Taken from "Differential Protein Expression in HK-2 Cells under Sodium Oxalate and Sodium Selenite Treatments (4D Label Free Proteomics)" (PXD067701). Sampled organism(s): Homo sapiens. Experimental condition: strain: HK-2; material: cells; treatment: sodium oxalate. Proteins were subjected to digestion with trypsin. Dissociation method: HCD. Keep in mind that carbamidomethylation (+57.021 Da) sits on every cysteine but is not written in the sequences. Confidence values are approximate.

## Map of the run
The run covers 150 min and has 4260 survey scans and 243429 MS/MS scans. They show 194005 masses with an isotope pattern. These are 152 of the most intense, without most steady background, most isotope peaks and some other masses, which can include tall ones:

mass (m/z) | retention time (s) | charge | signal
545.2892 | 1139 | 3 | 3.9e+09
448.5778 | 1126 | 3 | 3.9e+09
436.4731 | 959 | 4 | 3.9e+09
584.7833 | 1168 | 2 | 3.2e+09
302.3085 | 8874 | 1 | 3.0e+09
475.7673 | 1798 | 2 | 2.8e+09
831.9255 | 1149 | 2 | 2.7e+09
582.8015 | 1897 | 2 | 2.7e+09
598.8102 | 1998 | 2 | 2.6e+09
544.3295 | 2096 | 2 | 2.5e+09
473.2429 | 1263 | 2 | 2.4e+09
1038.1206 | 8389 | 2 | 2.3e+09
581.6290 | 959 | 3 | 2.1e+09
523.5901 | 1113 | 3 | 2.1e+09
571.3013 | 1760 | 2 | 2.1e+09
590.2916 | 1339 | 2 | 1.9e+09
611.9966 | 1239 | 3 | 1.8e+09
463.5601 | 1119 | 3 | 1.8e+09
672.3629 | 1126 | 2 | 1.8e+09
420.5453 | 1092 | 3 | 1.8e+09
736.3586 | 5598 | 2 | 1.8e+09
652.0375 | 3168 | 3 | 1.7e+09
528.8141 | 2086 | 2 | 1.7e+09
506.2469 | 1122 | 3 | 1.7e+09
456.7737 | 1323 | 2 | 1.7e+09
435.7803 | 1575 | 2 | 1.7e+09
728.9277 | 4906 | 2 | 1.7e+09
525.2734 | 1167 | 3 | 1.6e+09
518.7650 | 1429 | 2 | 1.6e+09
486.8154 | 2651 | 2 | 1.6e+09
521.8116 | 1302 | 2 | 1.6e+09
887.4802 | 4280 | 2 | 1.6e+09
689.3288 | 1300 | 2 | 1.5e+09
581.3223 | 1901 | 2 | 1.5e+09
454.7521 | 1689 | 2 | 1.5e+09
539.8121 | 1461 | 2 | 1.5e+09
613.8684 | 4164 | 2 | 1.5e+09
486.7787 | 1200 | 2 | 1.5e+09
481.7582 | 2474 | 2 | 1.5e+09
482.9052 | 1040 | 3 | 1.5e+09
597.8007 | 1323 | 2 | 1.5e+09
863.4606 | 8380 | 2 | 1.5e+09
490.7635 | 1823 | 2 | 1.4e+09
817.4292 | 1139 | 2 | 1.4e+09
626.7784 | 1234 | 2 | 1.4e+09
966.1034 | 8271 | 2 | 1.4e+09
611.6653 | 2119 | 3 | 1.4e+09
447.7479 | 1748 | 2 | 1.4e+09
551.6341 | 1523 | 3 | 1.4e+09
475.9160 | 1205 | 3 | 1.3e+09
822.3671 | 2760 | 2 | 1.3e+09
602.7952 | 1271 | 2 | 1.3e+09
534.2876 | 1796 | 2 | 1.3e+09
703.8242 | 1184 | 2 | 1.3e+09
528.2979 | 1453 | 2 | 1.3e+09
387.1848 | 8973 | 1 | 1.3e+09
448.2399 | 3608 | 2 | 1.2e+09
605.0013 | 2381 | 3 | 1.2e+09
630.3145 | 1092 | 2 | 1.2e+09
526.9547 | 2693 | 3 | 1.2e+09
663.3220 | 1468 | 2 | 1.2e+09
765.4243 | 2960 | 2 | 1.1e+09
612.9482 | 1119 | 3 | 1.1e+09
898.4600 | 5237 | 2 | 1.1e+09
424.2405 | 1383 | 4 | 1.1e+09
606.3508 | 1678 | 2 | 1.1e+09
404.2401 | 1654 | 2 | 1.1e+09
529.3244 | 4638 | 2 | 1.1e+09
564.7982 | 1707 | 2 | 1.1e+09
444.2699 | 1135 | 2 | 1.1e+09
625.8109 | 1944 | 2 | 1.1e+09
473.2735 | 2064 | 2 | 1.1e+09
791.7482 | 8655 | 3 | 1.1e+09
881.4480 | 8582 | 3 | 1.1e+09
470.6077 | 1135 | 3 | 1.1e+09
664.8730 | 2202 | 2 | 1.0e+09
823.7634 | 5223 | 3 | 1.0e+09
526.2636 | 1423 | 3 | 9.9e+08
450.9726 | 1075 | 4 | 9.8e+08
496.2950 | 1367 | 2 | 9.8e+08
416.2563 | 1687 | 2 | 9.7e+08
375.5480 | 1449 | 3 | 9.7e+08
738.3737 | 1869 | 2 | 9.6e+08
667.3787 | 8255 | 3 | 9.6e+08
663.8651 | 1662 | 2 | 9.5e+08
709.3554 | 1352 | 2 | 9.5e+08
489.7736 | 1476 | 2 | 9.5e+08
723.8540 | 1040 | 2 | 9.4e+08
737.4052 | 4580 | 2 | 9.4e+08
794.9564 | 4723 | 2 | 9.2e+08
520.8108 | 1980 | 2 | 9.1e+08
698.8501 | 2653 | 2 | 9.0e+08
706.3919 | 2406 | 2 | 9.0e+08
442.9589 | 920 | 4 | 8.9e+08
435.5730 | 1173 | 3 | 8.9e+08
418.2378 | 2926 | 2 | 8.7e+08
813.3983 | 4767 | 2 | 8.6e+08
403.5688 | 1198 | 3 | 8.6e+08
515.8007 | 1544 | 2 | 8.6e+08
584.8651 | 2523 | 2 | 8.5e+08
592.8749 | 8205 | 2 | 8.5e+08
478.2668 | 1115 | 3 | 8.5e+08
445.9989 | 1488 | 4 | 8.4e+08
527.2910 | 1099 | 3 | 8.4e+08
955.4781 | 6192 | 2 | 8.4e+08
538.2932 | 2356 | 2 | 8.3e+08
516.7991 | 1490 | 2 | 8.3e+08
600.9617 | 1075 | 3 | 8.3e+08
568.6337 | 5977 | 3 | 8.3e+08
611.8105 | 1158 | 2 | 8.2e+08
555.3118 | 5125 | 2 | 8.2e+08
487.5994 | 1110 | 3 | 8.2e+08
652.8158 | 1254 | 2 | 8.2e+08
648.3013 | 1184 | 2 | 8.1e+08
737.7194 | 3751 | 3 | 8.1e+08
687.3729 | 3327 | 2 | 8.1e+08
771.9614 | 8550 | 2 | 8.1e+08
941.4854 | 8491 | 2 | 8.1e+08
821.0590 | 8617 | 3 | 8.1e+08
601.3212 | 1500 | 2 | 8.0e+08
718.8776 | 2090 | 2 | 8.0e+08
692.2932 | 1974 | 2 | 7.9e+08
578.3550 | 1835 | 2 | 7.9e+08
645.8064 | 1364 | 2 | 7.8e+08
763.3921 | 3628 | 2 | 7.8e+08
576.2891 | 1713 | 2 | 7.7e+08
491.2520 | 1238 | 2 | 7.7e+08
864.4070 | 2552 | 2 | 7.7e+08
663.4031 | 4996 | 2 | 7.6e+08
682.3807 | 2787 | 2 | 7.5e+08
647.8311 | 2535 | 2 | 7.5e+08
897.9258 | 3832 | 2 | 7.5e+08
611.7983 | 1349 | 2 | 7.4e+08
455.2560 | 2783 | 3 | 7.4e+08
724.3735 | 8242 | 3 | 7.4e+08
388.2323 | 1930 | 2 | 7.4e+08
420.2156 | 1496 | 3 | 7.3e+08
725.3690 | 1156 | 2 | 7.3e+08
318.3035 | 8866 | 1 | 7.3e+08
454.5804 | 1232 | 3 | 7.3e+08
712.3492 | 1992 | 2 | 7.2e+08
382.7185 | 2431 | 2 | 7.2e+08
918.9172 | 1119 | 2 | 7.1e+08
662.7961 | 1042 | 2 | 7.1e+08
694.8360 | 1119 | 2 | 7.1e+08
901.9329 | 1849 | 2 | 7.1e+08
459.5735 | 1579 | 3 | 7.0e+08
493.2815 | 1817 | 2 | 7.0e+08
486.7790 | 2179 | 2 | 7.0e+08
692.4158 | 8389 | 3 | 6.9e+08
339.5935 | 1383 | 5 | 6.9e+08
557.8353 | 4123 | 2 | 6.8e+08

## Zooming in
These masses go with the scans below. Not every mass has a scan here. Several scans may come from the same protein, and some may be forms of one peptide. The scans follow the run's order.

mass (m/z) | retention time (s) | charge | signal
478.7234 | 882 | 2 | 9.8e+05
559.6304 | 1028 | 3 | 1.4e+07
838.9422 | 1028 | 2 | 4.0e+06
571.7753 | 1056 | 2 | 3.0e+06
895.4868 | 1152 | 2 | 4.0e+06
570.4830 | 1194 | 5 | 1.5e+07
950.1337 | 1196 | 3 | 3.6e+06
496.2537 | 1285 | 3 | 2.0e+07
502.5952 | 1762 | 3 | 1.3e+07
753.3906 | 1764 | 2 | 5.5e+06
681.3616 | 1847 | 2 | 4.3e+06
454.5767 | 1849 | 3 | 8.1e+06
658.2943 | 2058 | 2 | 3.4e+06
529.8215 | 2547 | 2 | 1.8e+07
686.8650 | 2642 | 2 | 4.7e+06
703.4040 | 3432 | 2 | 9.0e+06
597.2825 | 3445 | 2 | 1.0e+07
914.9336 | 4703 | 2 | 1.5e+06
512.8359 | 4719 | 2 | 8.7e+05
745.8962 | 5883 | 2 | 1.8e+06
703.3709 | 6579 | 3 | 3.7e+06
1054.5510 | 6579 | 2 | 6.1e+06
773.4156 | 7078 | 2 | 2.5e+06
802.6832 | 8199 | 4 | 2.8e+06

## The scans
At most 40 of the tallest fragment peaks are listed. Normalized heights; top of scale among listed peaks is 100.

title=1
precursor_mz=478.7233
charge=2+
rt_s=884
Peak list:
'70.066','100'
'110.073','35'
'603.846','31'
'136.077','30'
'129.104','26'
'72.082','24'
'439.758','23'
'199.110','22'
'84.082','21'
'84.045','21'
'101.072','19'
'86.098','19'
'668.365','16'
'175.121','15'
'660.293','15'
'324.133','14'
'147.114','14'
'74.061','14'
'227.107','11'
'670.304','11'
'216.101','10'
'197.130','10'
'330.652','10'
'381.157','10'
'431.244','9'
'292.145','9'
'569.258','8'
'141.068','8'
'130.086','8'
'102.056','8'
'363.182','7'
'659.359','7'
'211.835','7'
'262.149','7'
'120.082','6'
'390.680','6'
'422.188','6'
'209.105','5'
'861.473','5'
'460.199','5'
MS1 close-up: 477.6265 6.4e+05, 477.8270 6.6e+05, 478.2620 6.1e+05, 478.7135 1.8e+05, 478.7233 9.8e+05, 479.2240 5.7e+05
Putative IDs:
1) GTQTFCSR: fairly high, 90%
From: Extended synaptotagmin-1 (ESYT1, Q9BSJ8)
Peak identities: 74.061 [imm T]; 84.045 [imm Q-NH3]; 101.072 [imm Q]; 120.082 [imm F]; 141.068 [b2-H2O]; 175.121 [y1]; 390.680 [y6-H2O^2]; 422.188 [y3]; 569.258 [y4]; 670.304 [y5]

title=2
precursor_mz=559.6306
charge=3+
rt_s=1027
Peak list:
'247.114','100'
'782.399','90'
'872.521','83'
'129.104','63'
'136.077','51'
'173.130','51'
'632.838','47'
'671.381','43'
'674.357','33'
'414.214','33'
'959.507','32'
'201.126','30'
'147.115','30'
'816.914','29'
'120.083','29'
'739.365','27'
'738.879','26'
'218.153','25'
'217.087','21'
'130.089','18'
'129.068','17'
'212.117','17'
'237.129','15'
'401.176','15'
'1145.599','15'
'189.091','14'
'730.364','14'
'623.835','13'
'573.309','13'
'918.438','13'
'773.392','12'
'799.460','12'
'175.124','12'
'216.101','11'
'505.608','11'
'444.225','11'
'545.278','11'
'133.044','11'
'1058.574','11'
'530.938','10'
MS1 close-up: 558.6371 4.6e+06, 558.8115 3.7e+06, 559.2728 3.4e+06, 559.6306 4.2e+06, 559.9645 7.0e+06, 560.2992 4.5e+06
Putative IDs:
1) ISETTSVCKPEQVAK: high, 99%
From: 3-ketodihydrosphingosine reductase (KDSR, Q06136)
Peak identities: 129.104 [y1-H2O]; 130.089 [y1-NH3]; 133.044 [imm C(cam)]; 147.115 [y1]; 173.130 [a2]; 201.126 [b2]; 218.153 [y2]; 573.309 [y10^2]; 623.835 [y11^2]; 671.381 [y6]; 674.357 [y12^2]; 730.364 [b13^2]; 738.879 [y13^2]; 773.392 [y14-H2O^2]; 782.399 [y14^2]; 799.460 [y7]; 959.507 [y8]; 1058.574 [y9]; 1145.599 [y10]

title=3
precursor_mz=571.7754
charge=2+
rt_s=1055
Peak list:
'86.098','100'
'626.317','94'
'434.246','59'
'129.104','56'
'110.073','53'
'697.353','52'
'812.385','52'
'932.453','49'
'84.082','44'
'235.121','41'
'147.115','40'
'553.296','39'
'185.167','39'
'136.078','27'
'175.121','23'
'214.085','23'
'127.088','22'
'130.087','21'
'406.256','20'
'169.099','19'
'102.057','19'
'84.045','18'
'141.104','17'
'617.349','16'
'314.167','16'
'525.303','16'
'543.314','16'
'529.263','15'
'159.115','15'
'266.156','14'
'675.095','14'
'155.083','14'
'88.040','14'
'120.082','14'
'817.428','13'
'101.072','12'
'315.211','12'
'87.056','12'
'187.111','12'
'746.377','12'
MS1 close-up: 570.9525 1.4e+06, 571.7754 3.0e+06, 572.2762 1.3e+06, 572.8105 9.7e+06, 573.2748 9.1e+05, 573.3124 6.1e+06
Putative IDs:
1) GSSVDAPPRPC: medium, 80%
From: Extended synaptotagmin-1 (ESYT1, Q9BSJ8), if the peptide is right
Peak identities: 88.040 [imm D]; 214.085 [b3-H2O]; 529.263 [y4]; 626.317 [y5]; 697.353 [y6]; 812.385 [y7]

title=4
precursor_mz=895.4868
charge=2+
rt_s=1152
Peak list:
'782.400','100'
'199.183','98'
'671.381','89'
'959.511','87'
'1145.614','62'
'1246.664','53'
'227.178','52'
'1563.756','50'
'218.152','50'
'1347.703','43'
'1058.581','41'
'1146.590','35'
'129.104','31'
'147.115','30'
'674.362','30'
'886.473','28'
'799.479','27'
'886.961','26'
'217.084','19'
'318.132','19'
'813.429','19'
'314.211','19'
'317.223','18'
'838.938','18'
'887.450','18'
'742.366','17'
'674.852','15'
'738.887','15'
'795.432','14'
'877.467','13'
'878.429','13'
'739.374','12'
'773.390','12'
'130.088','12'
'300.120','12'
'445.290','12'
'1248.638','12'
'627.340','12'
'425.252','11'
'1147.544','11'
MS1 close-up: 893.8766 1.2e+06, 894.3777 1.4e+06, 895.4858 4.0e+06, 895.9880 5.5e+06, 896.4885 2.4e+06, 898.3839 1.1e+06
Against scan 2, the neutral mass is about 113.09 Da heavier. Shared peaks include that scan's y2, y6, y8, y9, y10, y12^2, y13^2 and y14^2. Moved by the same mass: scan 2's b2 to 314.211 (b3 here).
Putative IDs:
1) LISETTSVCKPEQVAK: high, 99%
From: 3-ketodihydrosphingosine reductase (KDSR, Q06136)
Peak identities: 129.104 [y1-H2O]; 130.088 [y1-NH3]; 147.115 [y1]; 199.183 [a2]; 217.084 [internal SE]; 218.152 [y2]; 227.178 [b2]; 314.211 [b3]; 317.223 [y3]; 318.132 [internal SET]; 627.340 [b6-H2O]; 671.381 [y6]; 674.362 [y12^2]; 738.887 [y13^2]; 773.390 [y14-H2O^2]; 782.400 [y14^2]; 799.479 [y7]; 813.429 [b15-H2O^2]; 838.938 [y15^2]; 886.473 [precursor-H2O^2]; 886.961 [precursor-NH3^2]; 959.511 [y8]; 1058.581 [y9]; 1145.614 [y10]; 1246.664 [y11]; 1347.703 [y12]

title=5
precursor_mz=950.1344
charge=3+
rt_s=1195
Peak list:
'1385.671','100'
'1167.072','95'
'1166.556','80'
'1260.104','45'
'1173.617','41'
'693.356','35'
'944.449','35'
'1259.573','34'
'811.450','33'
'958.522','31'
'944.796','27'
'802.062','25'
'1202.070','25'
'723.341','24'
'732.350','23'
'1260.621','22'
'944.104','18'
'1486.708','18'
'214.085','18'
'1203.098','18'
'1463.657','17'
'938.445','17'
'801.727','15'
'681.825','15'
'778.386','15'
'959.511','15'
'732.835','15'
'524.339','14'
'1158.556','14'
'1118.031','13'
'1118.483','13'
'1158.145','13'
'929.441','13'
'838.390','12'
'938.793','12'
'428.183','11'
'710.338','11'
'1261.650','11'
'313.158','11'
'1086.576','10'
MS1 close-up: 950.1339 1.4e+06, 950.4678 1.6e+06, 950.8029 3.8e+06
Putative IDs:
1) GSSVDAPPRPCHTTPDSQFGTEHVLR: fairly high, 90%
From: Extended synaptotagmin-1 (ESYT1, Q9BSJ8)
Peak identities: 214.085 [b3-H2O]; 313.158 [b4-H2O]; 428.183 [b5-H2O]; 524.339 [y4]; 681.825 [b13^2]; 693.356 [y12^2]; 723.341 [b14-H2O^2]; 732.350 [b14^2]; 811.450 [y7]; 838.390 [b16^2]; 944.104 [precursor-H2O^3]; 944.449 [precursor-NH3^3]; 958.522 [y8]; 1086.576 [y9]; 1118.031 [y19^2]; 1166.556 [y20^2]; 1173.617 [y10]; 1202.070 [y21^2]; 1259.573 [y22^2]; 1385.671 [y12]; 1463.657 [b14]; 1486.708 [y13]

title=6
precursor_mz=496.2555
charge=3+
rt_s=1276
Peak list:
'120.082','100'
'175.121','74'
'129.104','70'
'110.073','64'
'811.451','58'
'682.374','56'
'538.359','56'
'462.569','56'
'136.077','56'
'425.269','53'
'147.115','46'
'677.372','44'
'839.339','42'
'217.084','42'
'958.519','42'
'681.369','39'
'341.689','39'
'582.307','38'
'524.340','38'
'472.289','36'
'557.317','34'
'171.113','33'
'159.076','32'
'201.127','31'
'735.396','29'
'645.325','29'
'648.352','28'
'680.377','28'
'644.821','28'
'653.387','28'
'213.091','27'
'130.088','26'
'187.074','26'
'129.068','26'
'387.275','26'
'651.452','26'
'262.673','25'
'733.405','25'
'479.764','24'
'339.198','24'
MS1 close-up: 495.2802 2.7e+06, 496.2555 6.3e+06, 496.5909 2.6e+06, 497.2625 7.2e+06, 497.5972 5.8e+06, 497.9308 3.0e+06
Against scan 5, this peptide measures about 1361.64 Da lighter. The peaks in common include scan 5's y4, y7 and y8.
Putative IDs:
1) TPDSQFGTEHVLR: high, 99%
From: Extended synaptotagmin-1 (ESYT1, Q9BSJ8)
Peak identities: 110.073 [imm H]; 120.082 [imm F]; 171.113 [a2]; 175.121 [y1]; 262.673 [y4^2]; 387.275 [y3]; 462.569 [y12^3]; 479.764 [y8^2]; 524.340 [y4]; 644.821 [y11^2]; 645.325 [y11^2 isotope]; 653.387 [y5]; 811.451 [y7]; 958.519 [y8]

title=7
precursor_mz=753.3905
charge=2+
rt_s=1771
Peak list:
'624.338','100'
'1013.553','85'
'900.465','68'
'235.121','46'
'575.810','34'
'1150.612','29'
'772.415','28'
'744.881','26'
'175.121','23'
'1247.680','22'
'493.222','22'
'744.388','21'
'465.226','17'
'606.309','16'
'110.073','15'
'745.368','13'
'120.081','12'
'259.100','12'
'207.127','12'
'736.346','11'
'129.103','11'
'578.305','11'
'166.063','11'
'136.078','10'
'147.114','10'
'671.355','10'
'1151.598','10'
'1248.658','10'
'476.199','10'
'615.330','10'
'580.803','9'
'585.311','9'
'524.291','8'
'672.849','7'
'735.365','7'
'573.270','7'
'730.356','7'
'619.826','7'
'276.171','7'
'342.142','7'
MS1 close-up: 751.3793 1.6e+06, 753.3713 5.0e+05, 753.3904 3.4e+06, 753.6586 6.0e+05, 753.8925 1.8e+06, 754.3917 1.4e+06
Putative IDs:
1) GSNPHLQTFTFTR: high, 99%
From: Extended synaptotagmin-1 (ESYT1, Q9BSJ8)
Peak identities: 110.073 [imm H]; 120.081 [imm F]; 175.121 [y1]; 207.127 [internal PH-CO]; 235.121 [internal PH]; 276.171 [y2]; 465.226 [a5]; 476.199 [b5-NH3]; 493.222 [b5]; 524.291 [y4]; 575.810 [y9^2]; 606.309 [b6]; 615.330 [y10-H2O^2]; 624.338 [y10^2]; 671.355 [y5]; 672.849 [y11-NH3^2]; 744.388 [precursor-H2O^2]; 744.881 [precursor-NH3^2]; 772.415 [y6]; 900.465 [y7]; 1013.553 [y8]; 1150.612 [y9]; 1247.680 [y10]

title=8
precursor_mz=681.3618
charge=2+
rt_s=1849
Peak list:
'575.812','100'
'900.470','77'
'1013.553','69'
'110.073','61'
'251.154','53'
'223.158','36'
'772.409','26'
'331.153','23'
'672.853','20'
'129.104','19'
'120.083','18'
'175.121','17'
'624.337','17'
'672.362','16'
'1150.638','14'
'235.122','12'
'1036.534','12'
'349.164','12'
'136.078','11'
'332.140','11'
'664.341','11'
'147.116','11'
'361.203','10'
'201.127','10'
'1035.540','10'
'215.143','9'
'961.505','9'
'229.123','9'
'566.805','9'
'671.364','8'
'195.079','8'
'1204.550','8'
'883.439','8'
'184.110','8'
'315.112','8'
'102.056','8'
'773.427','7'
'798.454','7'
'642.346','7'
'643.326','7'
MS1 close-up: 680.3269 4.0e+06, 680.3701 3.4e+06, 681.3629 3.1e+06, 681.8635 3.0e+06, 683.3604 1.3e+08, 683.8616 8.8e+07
Relative to scan 7, this peptide measures about 144.06 Da lighter. The peaks in common include that scan's y1, y5, y6, y7, y8, y9^2 and y10^2. Moved by the same mass: that scan's b5 to 349.164 (b3 here).
Putative IDs:
1) NPHLQTFTFTR: high, 99%
From: Extended synaptotagmin-1 (ESYT1, Q9BSJ8)
Peak identities: 110.073 [imm H]; 120.083 [imm F]; 175.121 [y1]; 184.110 [a2]; 195.079 [b2-NH3]; 223.158 [internal HL-CO]; 235.122 [internal PH]; 251.154 [internal HL]; 331.153 [b3-H2O]; 332.140 [b3-NH3]; 349.164 [b3]; 566.805 [y9-H2O^2]; 575.812 [y9^2]; 624.337 [y10^2]; 671.364 [y5]; 672.853 [precursor-NH3^2]; 772.409 [y6]; 883.439 [y7-NH3]; 900.470 [y7]; 1013.553 [y8]

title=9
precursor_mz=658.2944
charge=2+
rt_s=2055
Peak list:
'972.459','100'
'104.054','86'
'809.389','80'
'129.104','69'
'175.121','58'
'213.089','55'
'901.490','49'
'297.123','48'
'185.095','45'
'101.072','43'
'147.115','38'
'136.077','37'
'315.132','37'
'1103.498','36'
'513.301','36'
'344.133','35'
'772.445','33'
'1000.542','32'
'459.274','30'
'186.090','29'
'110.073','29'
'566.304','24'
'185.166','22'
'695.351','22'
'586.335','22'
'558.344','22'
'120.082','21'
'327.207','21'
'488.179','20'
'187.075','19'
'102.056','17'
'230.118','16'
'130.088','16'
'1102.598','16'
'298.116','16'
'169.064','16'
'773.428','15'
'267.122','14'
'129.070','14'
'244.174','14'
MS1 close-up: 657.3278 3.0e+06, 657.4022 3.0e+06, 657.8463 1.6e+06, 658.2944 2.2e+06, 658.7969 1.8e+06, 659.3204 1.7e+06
Putative IDs:
1) DPMYNEYLDR: high, 99%
From: Golgi to ER traffic protein 4 homolog (GET4, Q7L5D6)
Peak identities: 102.056 [imm E]; 104.054 [imm M]; 136.077 [imm Y]; 175.121 [y1]; 185.095 [a2]; 213.089 [b2]; 344.133 [b3]; 566.304 [y4]; 695.351 [y5]; 809.389 [y6]; 972.459 [y7]; 1103.498 [y8]

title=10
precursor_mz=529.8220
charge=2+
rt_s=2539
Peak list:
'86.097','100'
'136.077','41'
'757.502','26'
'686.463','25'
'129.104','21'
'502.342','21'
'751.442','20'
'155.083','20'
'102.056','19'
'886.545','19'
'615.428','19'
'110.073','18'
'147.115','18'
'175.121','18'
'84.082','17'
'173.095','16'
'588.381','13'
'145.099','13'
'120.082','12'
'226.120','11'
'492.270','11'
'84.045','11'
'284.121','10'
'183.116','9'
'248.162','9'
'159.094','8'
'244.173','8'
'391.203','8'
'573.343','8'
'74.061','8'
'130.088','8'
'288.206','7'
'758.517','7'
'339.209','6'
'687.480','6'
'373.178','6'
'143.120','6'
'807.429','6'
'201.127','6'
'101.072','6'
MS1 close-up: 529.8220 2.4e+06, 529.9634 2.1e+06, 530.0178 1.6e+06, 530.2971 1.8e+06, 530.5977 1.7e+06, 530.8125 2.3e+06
Putative IDs:
1) ATEAAITILR: high, 99%
From: T-complex protein 1 subunit alpha (TCP1, P17987)
Peak identities: 74.061 [imm T]; 84.045 [imm E-H2O]; 86.097 [imm L/I]; 102.056 [imm E]; 145.099 [a2]; 155.083 [b2-H2O]; 173.095 [b2]; 175.121 [y1]; 288.206 [y2]; 373.178 [b4]; 502.342 [y4]; 615.428 [y5]; 686.463 [y6]; 757.502 [y7]; 886.545 [y8]

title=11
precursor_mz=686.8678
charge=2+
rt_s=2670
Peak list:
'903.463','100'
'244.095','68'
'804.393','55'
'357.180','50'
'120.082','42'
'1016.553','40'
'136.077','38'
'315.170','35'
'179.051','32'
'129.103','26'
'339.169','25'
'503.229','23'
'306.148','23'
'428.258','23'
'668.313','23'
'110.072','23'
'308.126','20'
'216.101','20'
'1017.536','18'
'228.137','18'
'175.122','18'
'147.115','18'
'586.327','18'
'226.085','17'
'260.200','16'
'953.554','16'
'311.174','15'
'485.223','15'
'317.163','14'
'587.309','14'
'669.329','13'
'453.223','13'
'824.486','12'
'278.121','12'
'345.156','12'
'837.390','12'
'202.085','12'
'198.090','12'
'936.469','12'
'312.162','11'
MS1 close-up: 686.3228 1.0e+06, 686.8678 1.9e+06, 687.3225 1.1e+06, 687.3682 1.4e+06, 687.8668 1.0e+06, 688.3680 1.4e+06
Putative IDs:
1) ENLIVNTDELGR: fairly high, 90%
From: T-complex protein 1 subunit alpha (TCP1, P17987)
Peak identities: 175.122 [y1]; 216.101 [a2]; 226.085 [b2-H2O]; 244.095 [b2]; 315.170 [internal VNT]; 339.169 [b3-H2O]; 357.180 [b3]; 428.258 [internal IVNT]; 804.393 [y7]; 903.463 [y8]; 1016.553 [y9]

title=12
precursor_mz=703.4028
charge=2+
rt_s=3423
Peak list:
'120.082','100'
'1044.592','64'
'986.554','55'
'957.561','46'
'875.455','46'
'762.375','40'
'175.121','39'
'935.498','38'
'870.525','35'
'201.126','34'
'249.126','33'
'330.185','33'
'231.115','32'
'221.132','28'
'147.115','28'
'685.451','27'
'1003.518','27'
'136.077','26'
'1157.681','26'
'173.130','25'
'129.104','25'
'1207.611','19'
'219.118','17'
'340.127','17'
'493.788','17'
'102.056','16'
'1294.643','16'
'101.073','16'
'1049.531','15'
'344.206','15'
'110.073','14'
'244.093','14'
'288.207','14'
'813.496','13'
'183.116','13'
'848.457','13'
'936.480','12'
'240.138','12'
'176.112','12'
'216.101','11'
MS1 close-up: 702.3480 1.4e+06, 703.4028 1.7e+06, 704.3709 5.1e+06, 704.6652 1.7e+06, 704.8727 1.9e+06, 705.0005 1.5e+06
Putative IDs:
1) FTLSSGQGQVLLR: high, 99%
From: Extended synaptotagmin-1 (ESYT1, Q9BSJ8)
Peak identities: 101.073 [imm Q]; 120.082 [imm F]; 175.121 [y1]; 221.132 [a2]; 231.115 [b2-H2O]; 249.126 [b2]; 288.207 [y2]; 344.206 [b3-H2O]; 685.451 [y6]; 813.496 [y7]; 870.525 [y8]; 957.561 [y9]; 1044.592 [y10]; 1157.681 [y11]

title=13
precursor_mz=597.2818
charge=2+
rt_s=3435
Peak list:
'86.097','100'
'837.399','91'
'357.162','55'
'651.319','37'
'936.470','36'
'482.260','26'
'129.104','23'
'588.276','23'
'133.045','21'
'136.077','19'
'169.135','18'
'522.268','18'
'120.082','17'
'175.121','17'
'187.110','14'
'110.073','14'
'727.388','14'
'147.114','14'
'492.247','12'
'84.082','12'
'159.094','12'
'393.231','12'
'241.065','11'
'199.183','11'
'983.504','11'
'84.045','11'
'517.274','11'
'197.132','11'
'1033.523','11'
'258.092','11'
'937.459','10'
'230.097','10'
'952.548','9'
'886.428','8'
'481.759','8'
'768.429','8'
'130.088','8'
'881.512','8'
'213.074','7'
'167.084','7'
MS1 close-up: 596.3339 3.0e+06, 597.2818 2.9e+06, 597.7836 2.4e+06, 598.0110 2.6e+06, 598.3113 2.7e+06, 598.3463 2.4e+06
Putative IDs:
1) CPVWEEAFR: high, 99%
From: Extended synaptotagmin-1 (ESYT1, Q9BSJ8)
Peak identities: 84.045 [imm E-H2O]; 120.082 [imm F]; 133.045 [a1]; 159.094 [imm W]; 169.135 [internal PV-CO]; 175.121 [y1]; 197.132 [internal PV]; 230.097 [a2]; 258.092 [b2]; 357.162 [b3]; 393.231 [y3]; 522.268 [y4]; 588.276 [precursor-H2O^2]; 651.319 [y5]; 837.399 [y6]; 936.470 [y7]; 1033.523 [y8]

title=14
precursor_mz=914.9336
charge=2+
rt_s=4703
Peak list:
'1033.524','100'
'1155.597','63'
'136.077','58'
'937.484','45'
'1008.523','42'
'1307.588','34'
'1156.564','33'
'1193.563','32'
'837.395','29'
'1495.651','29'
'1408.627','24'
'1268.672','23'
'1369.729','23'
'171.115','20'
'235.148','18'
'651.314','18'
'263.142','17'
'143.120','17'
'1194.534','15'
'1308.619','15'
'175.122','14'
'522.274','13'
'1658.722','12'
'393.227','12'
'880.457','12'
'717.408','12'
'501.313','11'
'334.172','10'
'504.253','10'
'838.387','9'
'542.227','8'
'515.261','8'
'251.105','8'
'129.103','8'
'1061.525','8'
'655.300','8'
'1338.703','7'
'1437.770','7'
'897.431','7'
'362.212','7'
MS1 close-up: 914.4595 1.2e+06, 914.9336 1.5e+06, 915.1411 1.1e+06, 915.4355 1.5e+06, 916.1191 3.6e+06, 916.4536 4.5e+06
Relative to scan 13, this peptide measures about 635.30 Da heavier. Shared peaks include scan 13's y1, y3, y4, y5, y6 and y8.
Putative IDs:
1) AVYSTNCPVWEEAFR: high, 99%
From: Extended synaptotagmin-1 (ESYT1, Q9BSJ8)
Peak identities: 136.077 [imm Y]; 143.120 [a2]; 171.115 [b2]; 175.122 [y1]; 235.148 [internal VY-CO]; 251.105 [internal YS]; 263.142 [internal VY]; 334.172 [b3]; 393.227 [y3]; 504.253 [b5-H2O]; 522.274 [y4]; 651.314 [y5]; 837.395 [y6]; 1033.524 [y8]; 1193.563 [y9]; 1307.588 [b11]; 1408.627 [y11]; 1495.651 [y12]; 1658.722 [y13]

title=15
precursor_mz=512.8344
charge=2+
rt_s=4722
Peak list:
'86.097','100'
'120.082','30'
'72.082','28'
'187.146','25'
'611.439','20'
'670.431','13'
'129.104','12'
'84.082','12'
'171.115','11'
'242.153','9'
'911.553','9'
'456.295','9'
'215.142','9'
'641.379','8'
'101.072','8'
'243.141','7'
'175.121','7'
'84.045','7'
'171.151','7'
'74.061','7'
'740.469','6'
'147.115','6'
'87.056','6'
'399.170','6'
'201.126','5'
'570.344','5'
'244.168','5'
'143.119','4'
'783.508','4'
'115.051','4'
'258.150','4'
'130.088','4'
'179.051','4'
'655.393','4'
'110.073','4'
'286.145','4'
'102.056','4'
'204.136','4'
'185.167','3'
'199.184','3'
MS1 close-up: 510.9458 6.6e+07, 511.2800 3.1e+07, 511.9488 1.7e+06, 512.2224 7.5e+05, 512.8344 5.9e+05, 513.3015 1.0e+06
Putative IDs:
1) LGALTLPLAR: high, 98%
From: Extended synaptotagmin-1 (ESYT1, Q9BSJ8)
Peak identities: 74.061 [imm T]; 86.097 [imm L/I]; 143.119 [a2]; 171.115 [b2]; 175.121 [y1]; 242.153 [b3]; 456.295 [y4]; 670.431 [y6]; 783.508 [y7]; 911.553 [y9]

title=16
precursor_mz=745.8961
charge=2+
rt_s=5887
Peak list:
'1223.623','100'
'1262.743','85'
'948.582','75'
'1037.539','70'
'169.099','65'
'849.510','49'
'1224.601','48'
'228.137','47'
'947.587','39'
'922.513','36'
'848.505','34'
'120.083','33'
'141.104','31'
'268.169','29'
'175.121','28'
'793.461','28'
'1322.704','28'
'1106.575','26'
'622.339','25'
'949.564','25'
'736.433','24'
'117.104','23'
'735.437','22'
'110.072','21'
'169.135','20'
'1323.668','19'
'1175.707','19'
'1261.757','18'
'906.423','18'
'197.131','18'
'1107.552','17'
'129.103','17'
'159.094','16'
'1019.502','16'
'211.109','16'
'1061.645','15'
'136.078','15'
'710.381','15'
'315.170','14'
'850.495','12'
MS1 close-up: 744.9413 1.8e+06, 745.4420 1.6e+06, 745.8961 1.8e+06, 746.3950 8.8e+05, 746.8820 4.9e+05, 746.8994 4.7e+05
Putative IDs:
1) APVWDESASFLIR: high, 99%
From: Extended synaptotagmin-1 (ESYT1, Q9BSJ8)
Peak identities: 120.083 [imm F]; 141.104 [a2]; 159.094 [imm W]; 169.099 [b2]; 175.121 [y1]; 268.169 [b3]; 710.381 [y12^2]; 793.461 [y7]; 922.513 [y8]; 1037.539 [y9]; 1223.623 [y10]; 1322.704 [y11]

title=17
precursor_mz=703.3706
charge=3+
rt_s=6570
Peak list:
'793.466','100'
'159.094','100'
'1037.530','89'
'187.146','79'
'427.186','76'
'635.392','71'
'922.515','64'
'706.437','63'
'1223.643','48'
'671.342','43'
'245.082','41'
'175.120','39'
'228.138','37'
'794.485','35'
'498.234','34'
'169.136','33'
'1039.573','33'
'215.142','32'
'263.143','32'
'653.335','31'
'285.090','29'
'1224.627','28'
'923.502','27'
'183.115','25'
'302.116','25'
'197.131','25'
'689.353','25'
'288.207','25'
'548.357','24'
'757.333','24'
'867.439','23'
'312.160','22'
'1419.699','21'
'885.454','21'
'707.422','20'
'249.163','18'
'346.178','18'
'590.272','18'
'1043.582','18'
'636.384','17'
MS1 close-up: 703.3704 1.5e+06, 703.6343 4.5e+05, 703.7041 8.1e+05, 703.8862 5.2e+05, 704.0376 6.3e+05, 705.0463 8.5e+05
Relative to scan 16, the neutral mass is about 617.31 Da heavier. Shared peaks include scan 16's y1, y7, y8 and y9.
Putative IDs:
1) TISQTSAPVWDESASFLIR: high, 99%
From: Extended synaptotagmin-1 (ESYT1, Q9BSJ8)
Peak identities: 159.094 [imm W]; 175.120 [y1]; 187.146 [a2]; 197.131 [b2-H2O]; 215.142 [b2]; 288.207 [y2]; 302.116 [internal WD]; 548.357 [y4]; 635.392 [y5]; 653.335 [y11-NH3^2]; 671.342 [b7-H2O]; 689.353 [b7]; 706.437 [y6]; 793.466 [y7]; 885.454 [b9]; 922.515 [y8]; 1037.530 [y9]; 1419.699 [y12]

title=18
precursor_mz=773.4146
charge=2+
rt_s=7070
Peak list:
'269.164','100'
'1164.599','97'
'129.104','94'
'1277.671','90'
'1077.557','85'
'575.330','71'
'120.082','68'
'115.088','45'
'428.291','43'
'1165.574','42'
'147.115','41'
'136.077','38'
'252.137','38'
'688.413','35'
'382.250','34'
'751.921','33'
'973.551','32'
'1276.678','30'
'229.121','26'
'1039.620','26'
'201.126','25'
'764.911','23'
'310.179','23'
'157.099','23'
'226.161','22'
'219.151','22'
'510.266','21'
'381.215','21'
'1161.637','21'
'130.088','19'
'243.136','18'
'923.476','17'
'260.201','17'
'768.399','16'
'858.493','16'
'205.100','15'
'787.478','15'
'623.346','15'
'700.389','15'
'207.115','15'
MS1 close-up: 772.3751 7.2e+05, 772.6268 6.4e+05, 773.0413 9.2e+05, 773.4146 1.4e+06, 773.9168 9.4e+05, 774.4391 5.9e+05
Putative IDs: no confident match

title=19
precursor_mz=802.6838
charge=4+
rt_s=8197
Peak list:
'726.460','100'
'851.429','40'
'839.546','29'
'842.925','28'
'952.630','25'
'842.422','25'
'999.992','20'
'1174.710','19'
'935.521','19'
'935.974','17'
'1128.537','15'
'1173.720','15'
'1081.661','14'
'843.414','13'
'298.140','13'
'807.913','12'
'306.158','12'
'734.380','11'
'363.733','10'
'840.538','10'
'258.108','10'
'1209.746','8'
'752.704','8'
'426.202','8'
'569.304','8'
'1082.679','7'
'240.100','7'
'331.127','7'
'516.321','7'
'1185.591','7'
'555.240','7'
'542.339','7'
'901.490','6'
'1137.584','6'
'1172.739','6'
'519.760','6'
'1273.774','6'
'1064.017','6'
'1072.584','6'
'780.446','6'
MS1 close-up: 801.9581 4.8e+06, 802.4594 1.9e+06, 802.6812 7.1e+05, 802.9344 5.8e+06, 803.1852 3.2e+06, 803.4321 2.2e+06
Putative IDs:
1) PAHPEAVQAHVLGCFSPAEQELLPLLLDR: fairly high, 90%
From: Peptidyl-tRNA hydrolase (PTRH1, Q86Y79)
Peak identities: 306.158 [b3]; 363.733 [y6^2]; 426.202 [internal PAEQ]; 516.321 [y4]; 519.760 [b10^2]; 569.304 [b11^2]; 726.460 [y6]; 734.380 [b14^2]; 752.704 [b21^3]; 807.913 [b15^2]; 839.546 [y7]; 842.422 [b16-H2O^2]; 842.925 [b16-NH3^2]; 851.429 [b16^2]; 952.630 [y8]; 999.992 [b19^2]; 1064.017 [b20^2]; 1081.661 [y9]; 1128.537 [b21^2]; 1137.584 [b11]; 1209.746 [y10]

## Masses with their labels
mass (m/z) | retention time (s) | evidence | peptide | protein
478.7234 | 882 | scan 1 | GTQTFCSR | ESYT1
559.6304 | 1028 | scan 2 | ISETTSVCKPEQVAK | KDSR
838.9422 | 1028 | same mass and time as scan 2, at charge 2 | ISETTSVCKPEQVAK | KDSR
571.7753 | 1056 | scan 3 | GSSVDAPPRPC (uncertain) | ESYT1, if the peptide is right
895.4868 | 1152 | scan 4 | LISETTSVCKPEQVAK | KDSR
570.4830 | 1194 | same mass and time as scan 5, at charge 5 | GSSVDAPPRPCHTTPDSQFGTEHVLR | ESYT1
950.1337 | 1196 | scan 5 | GSSVDAPPRPCHTTPDSQFGTEHVLR | ESYT1
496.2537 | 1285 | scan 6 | TPDSQFGTEHVLR | ESYT1
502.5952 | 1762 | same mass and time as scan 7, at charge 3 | GSNPHLQTFTFTR | ESYT1
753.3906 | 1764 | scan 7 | GSNPHLQTFTFTR | ESYT1
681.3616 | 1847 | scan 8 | NPHLQTFTFTR | ESYT1
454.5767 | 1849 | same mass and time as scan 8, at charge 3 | NPHLQTFTFTR | ESYT1
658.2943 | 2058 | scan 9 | DPMYNEYLDR | GET4
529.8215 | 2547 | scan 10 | ATEAAITILR | TCP1
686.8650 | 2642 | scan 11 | ENLIVNTDELGR | TCP1
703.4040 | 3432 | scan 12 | FTLSSGQGQVLLR | ESYT1
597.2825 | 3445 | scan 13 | CPVWEEAFR | ESYT1
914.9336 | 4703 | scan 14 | AVYSTNCPVWEEAFR | ESYT1
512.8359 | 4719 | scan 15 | LGALTLPLAR | ESYT1
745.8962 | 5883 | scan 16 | APVWDESASFLIR | ESYT1
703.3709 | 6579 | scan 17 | TISQTSAPVWDESASFLIR | ESYT1
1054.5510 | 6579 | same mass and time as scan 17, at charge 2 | TISQTSAPVWDESASFLIR | ESYT1
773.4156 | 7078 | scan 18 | unknown | -
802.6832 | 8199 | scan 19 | PAHPEAVQAHVLGCFSPAEQELLPLLLDR | PTRH1

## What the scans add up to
- Scans 1, 5, 6, 7, 8, 12, 13, 14, 15, 16 and 17: 11 peptides of Extended synaptotagmin-1 (ESYT1, Q9BSJ8). These scans cover residues 171-183, 365-372, 516-530, 554-563, 625-650, 836-854 and 895-907 of its 1104 residues. Scan 3 may belong here too.
- Scans 2 and 4: 2 peptides of 3-ketodihydrosphingosine reductase (KDSR, Q06136). These scans cover residues 237-252 of its 332 residues.
- Scans 10 and 11: 2 peptides of T-complex protein 1 subunit alpha (TCP1, P17987). These scans cover residues 134-145 and 517-526 of its 556 residues.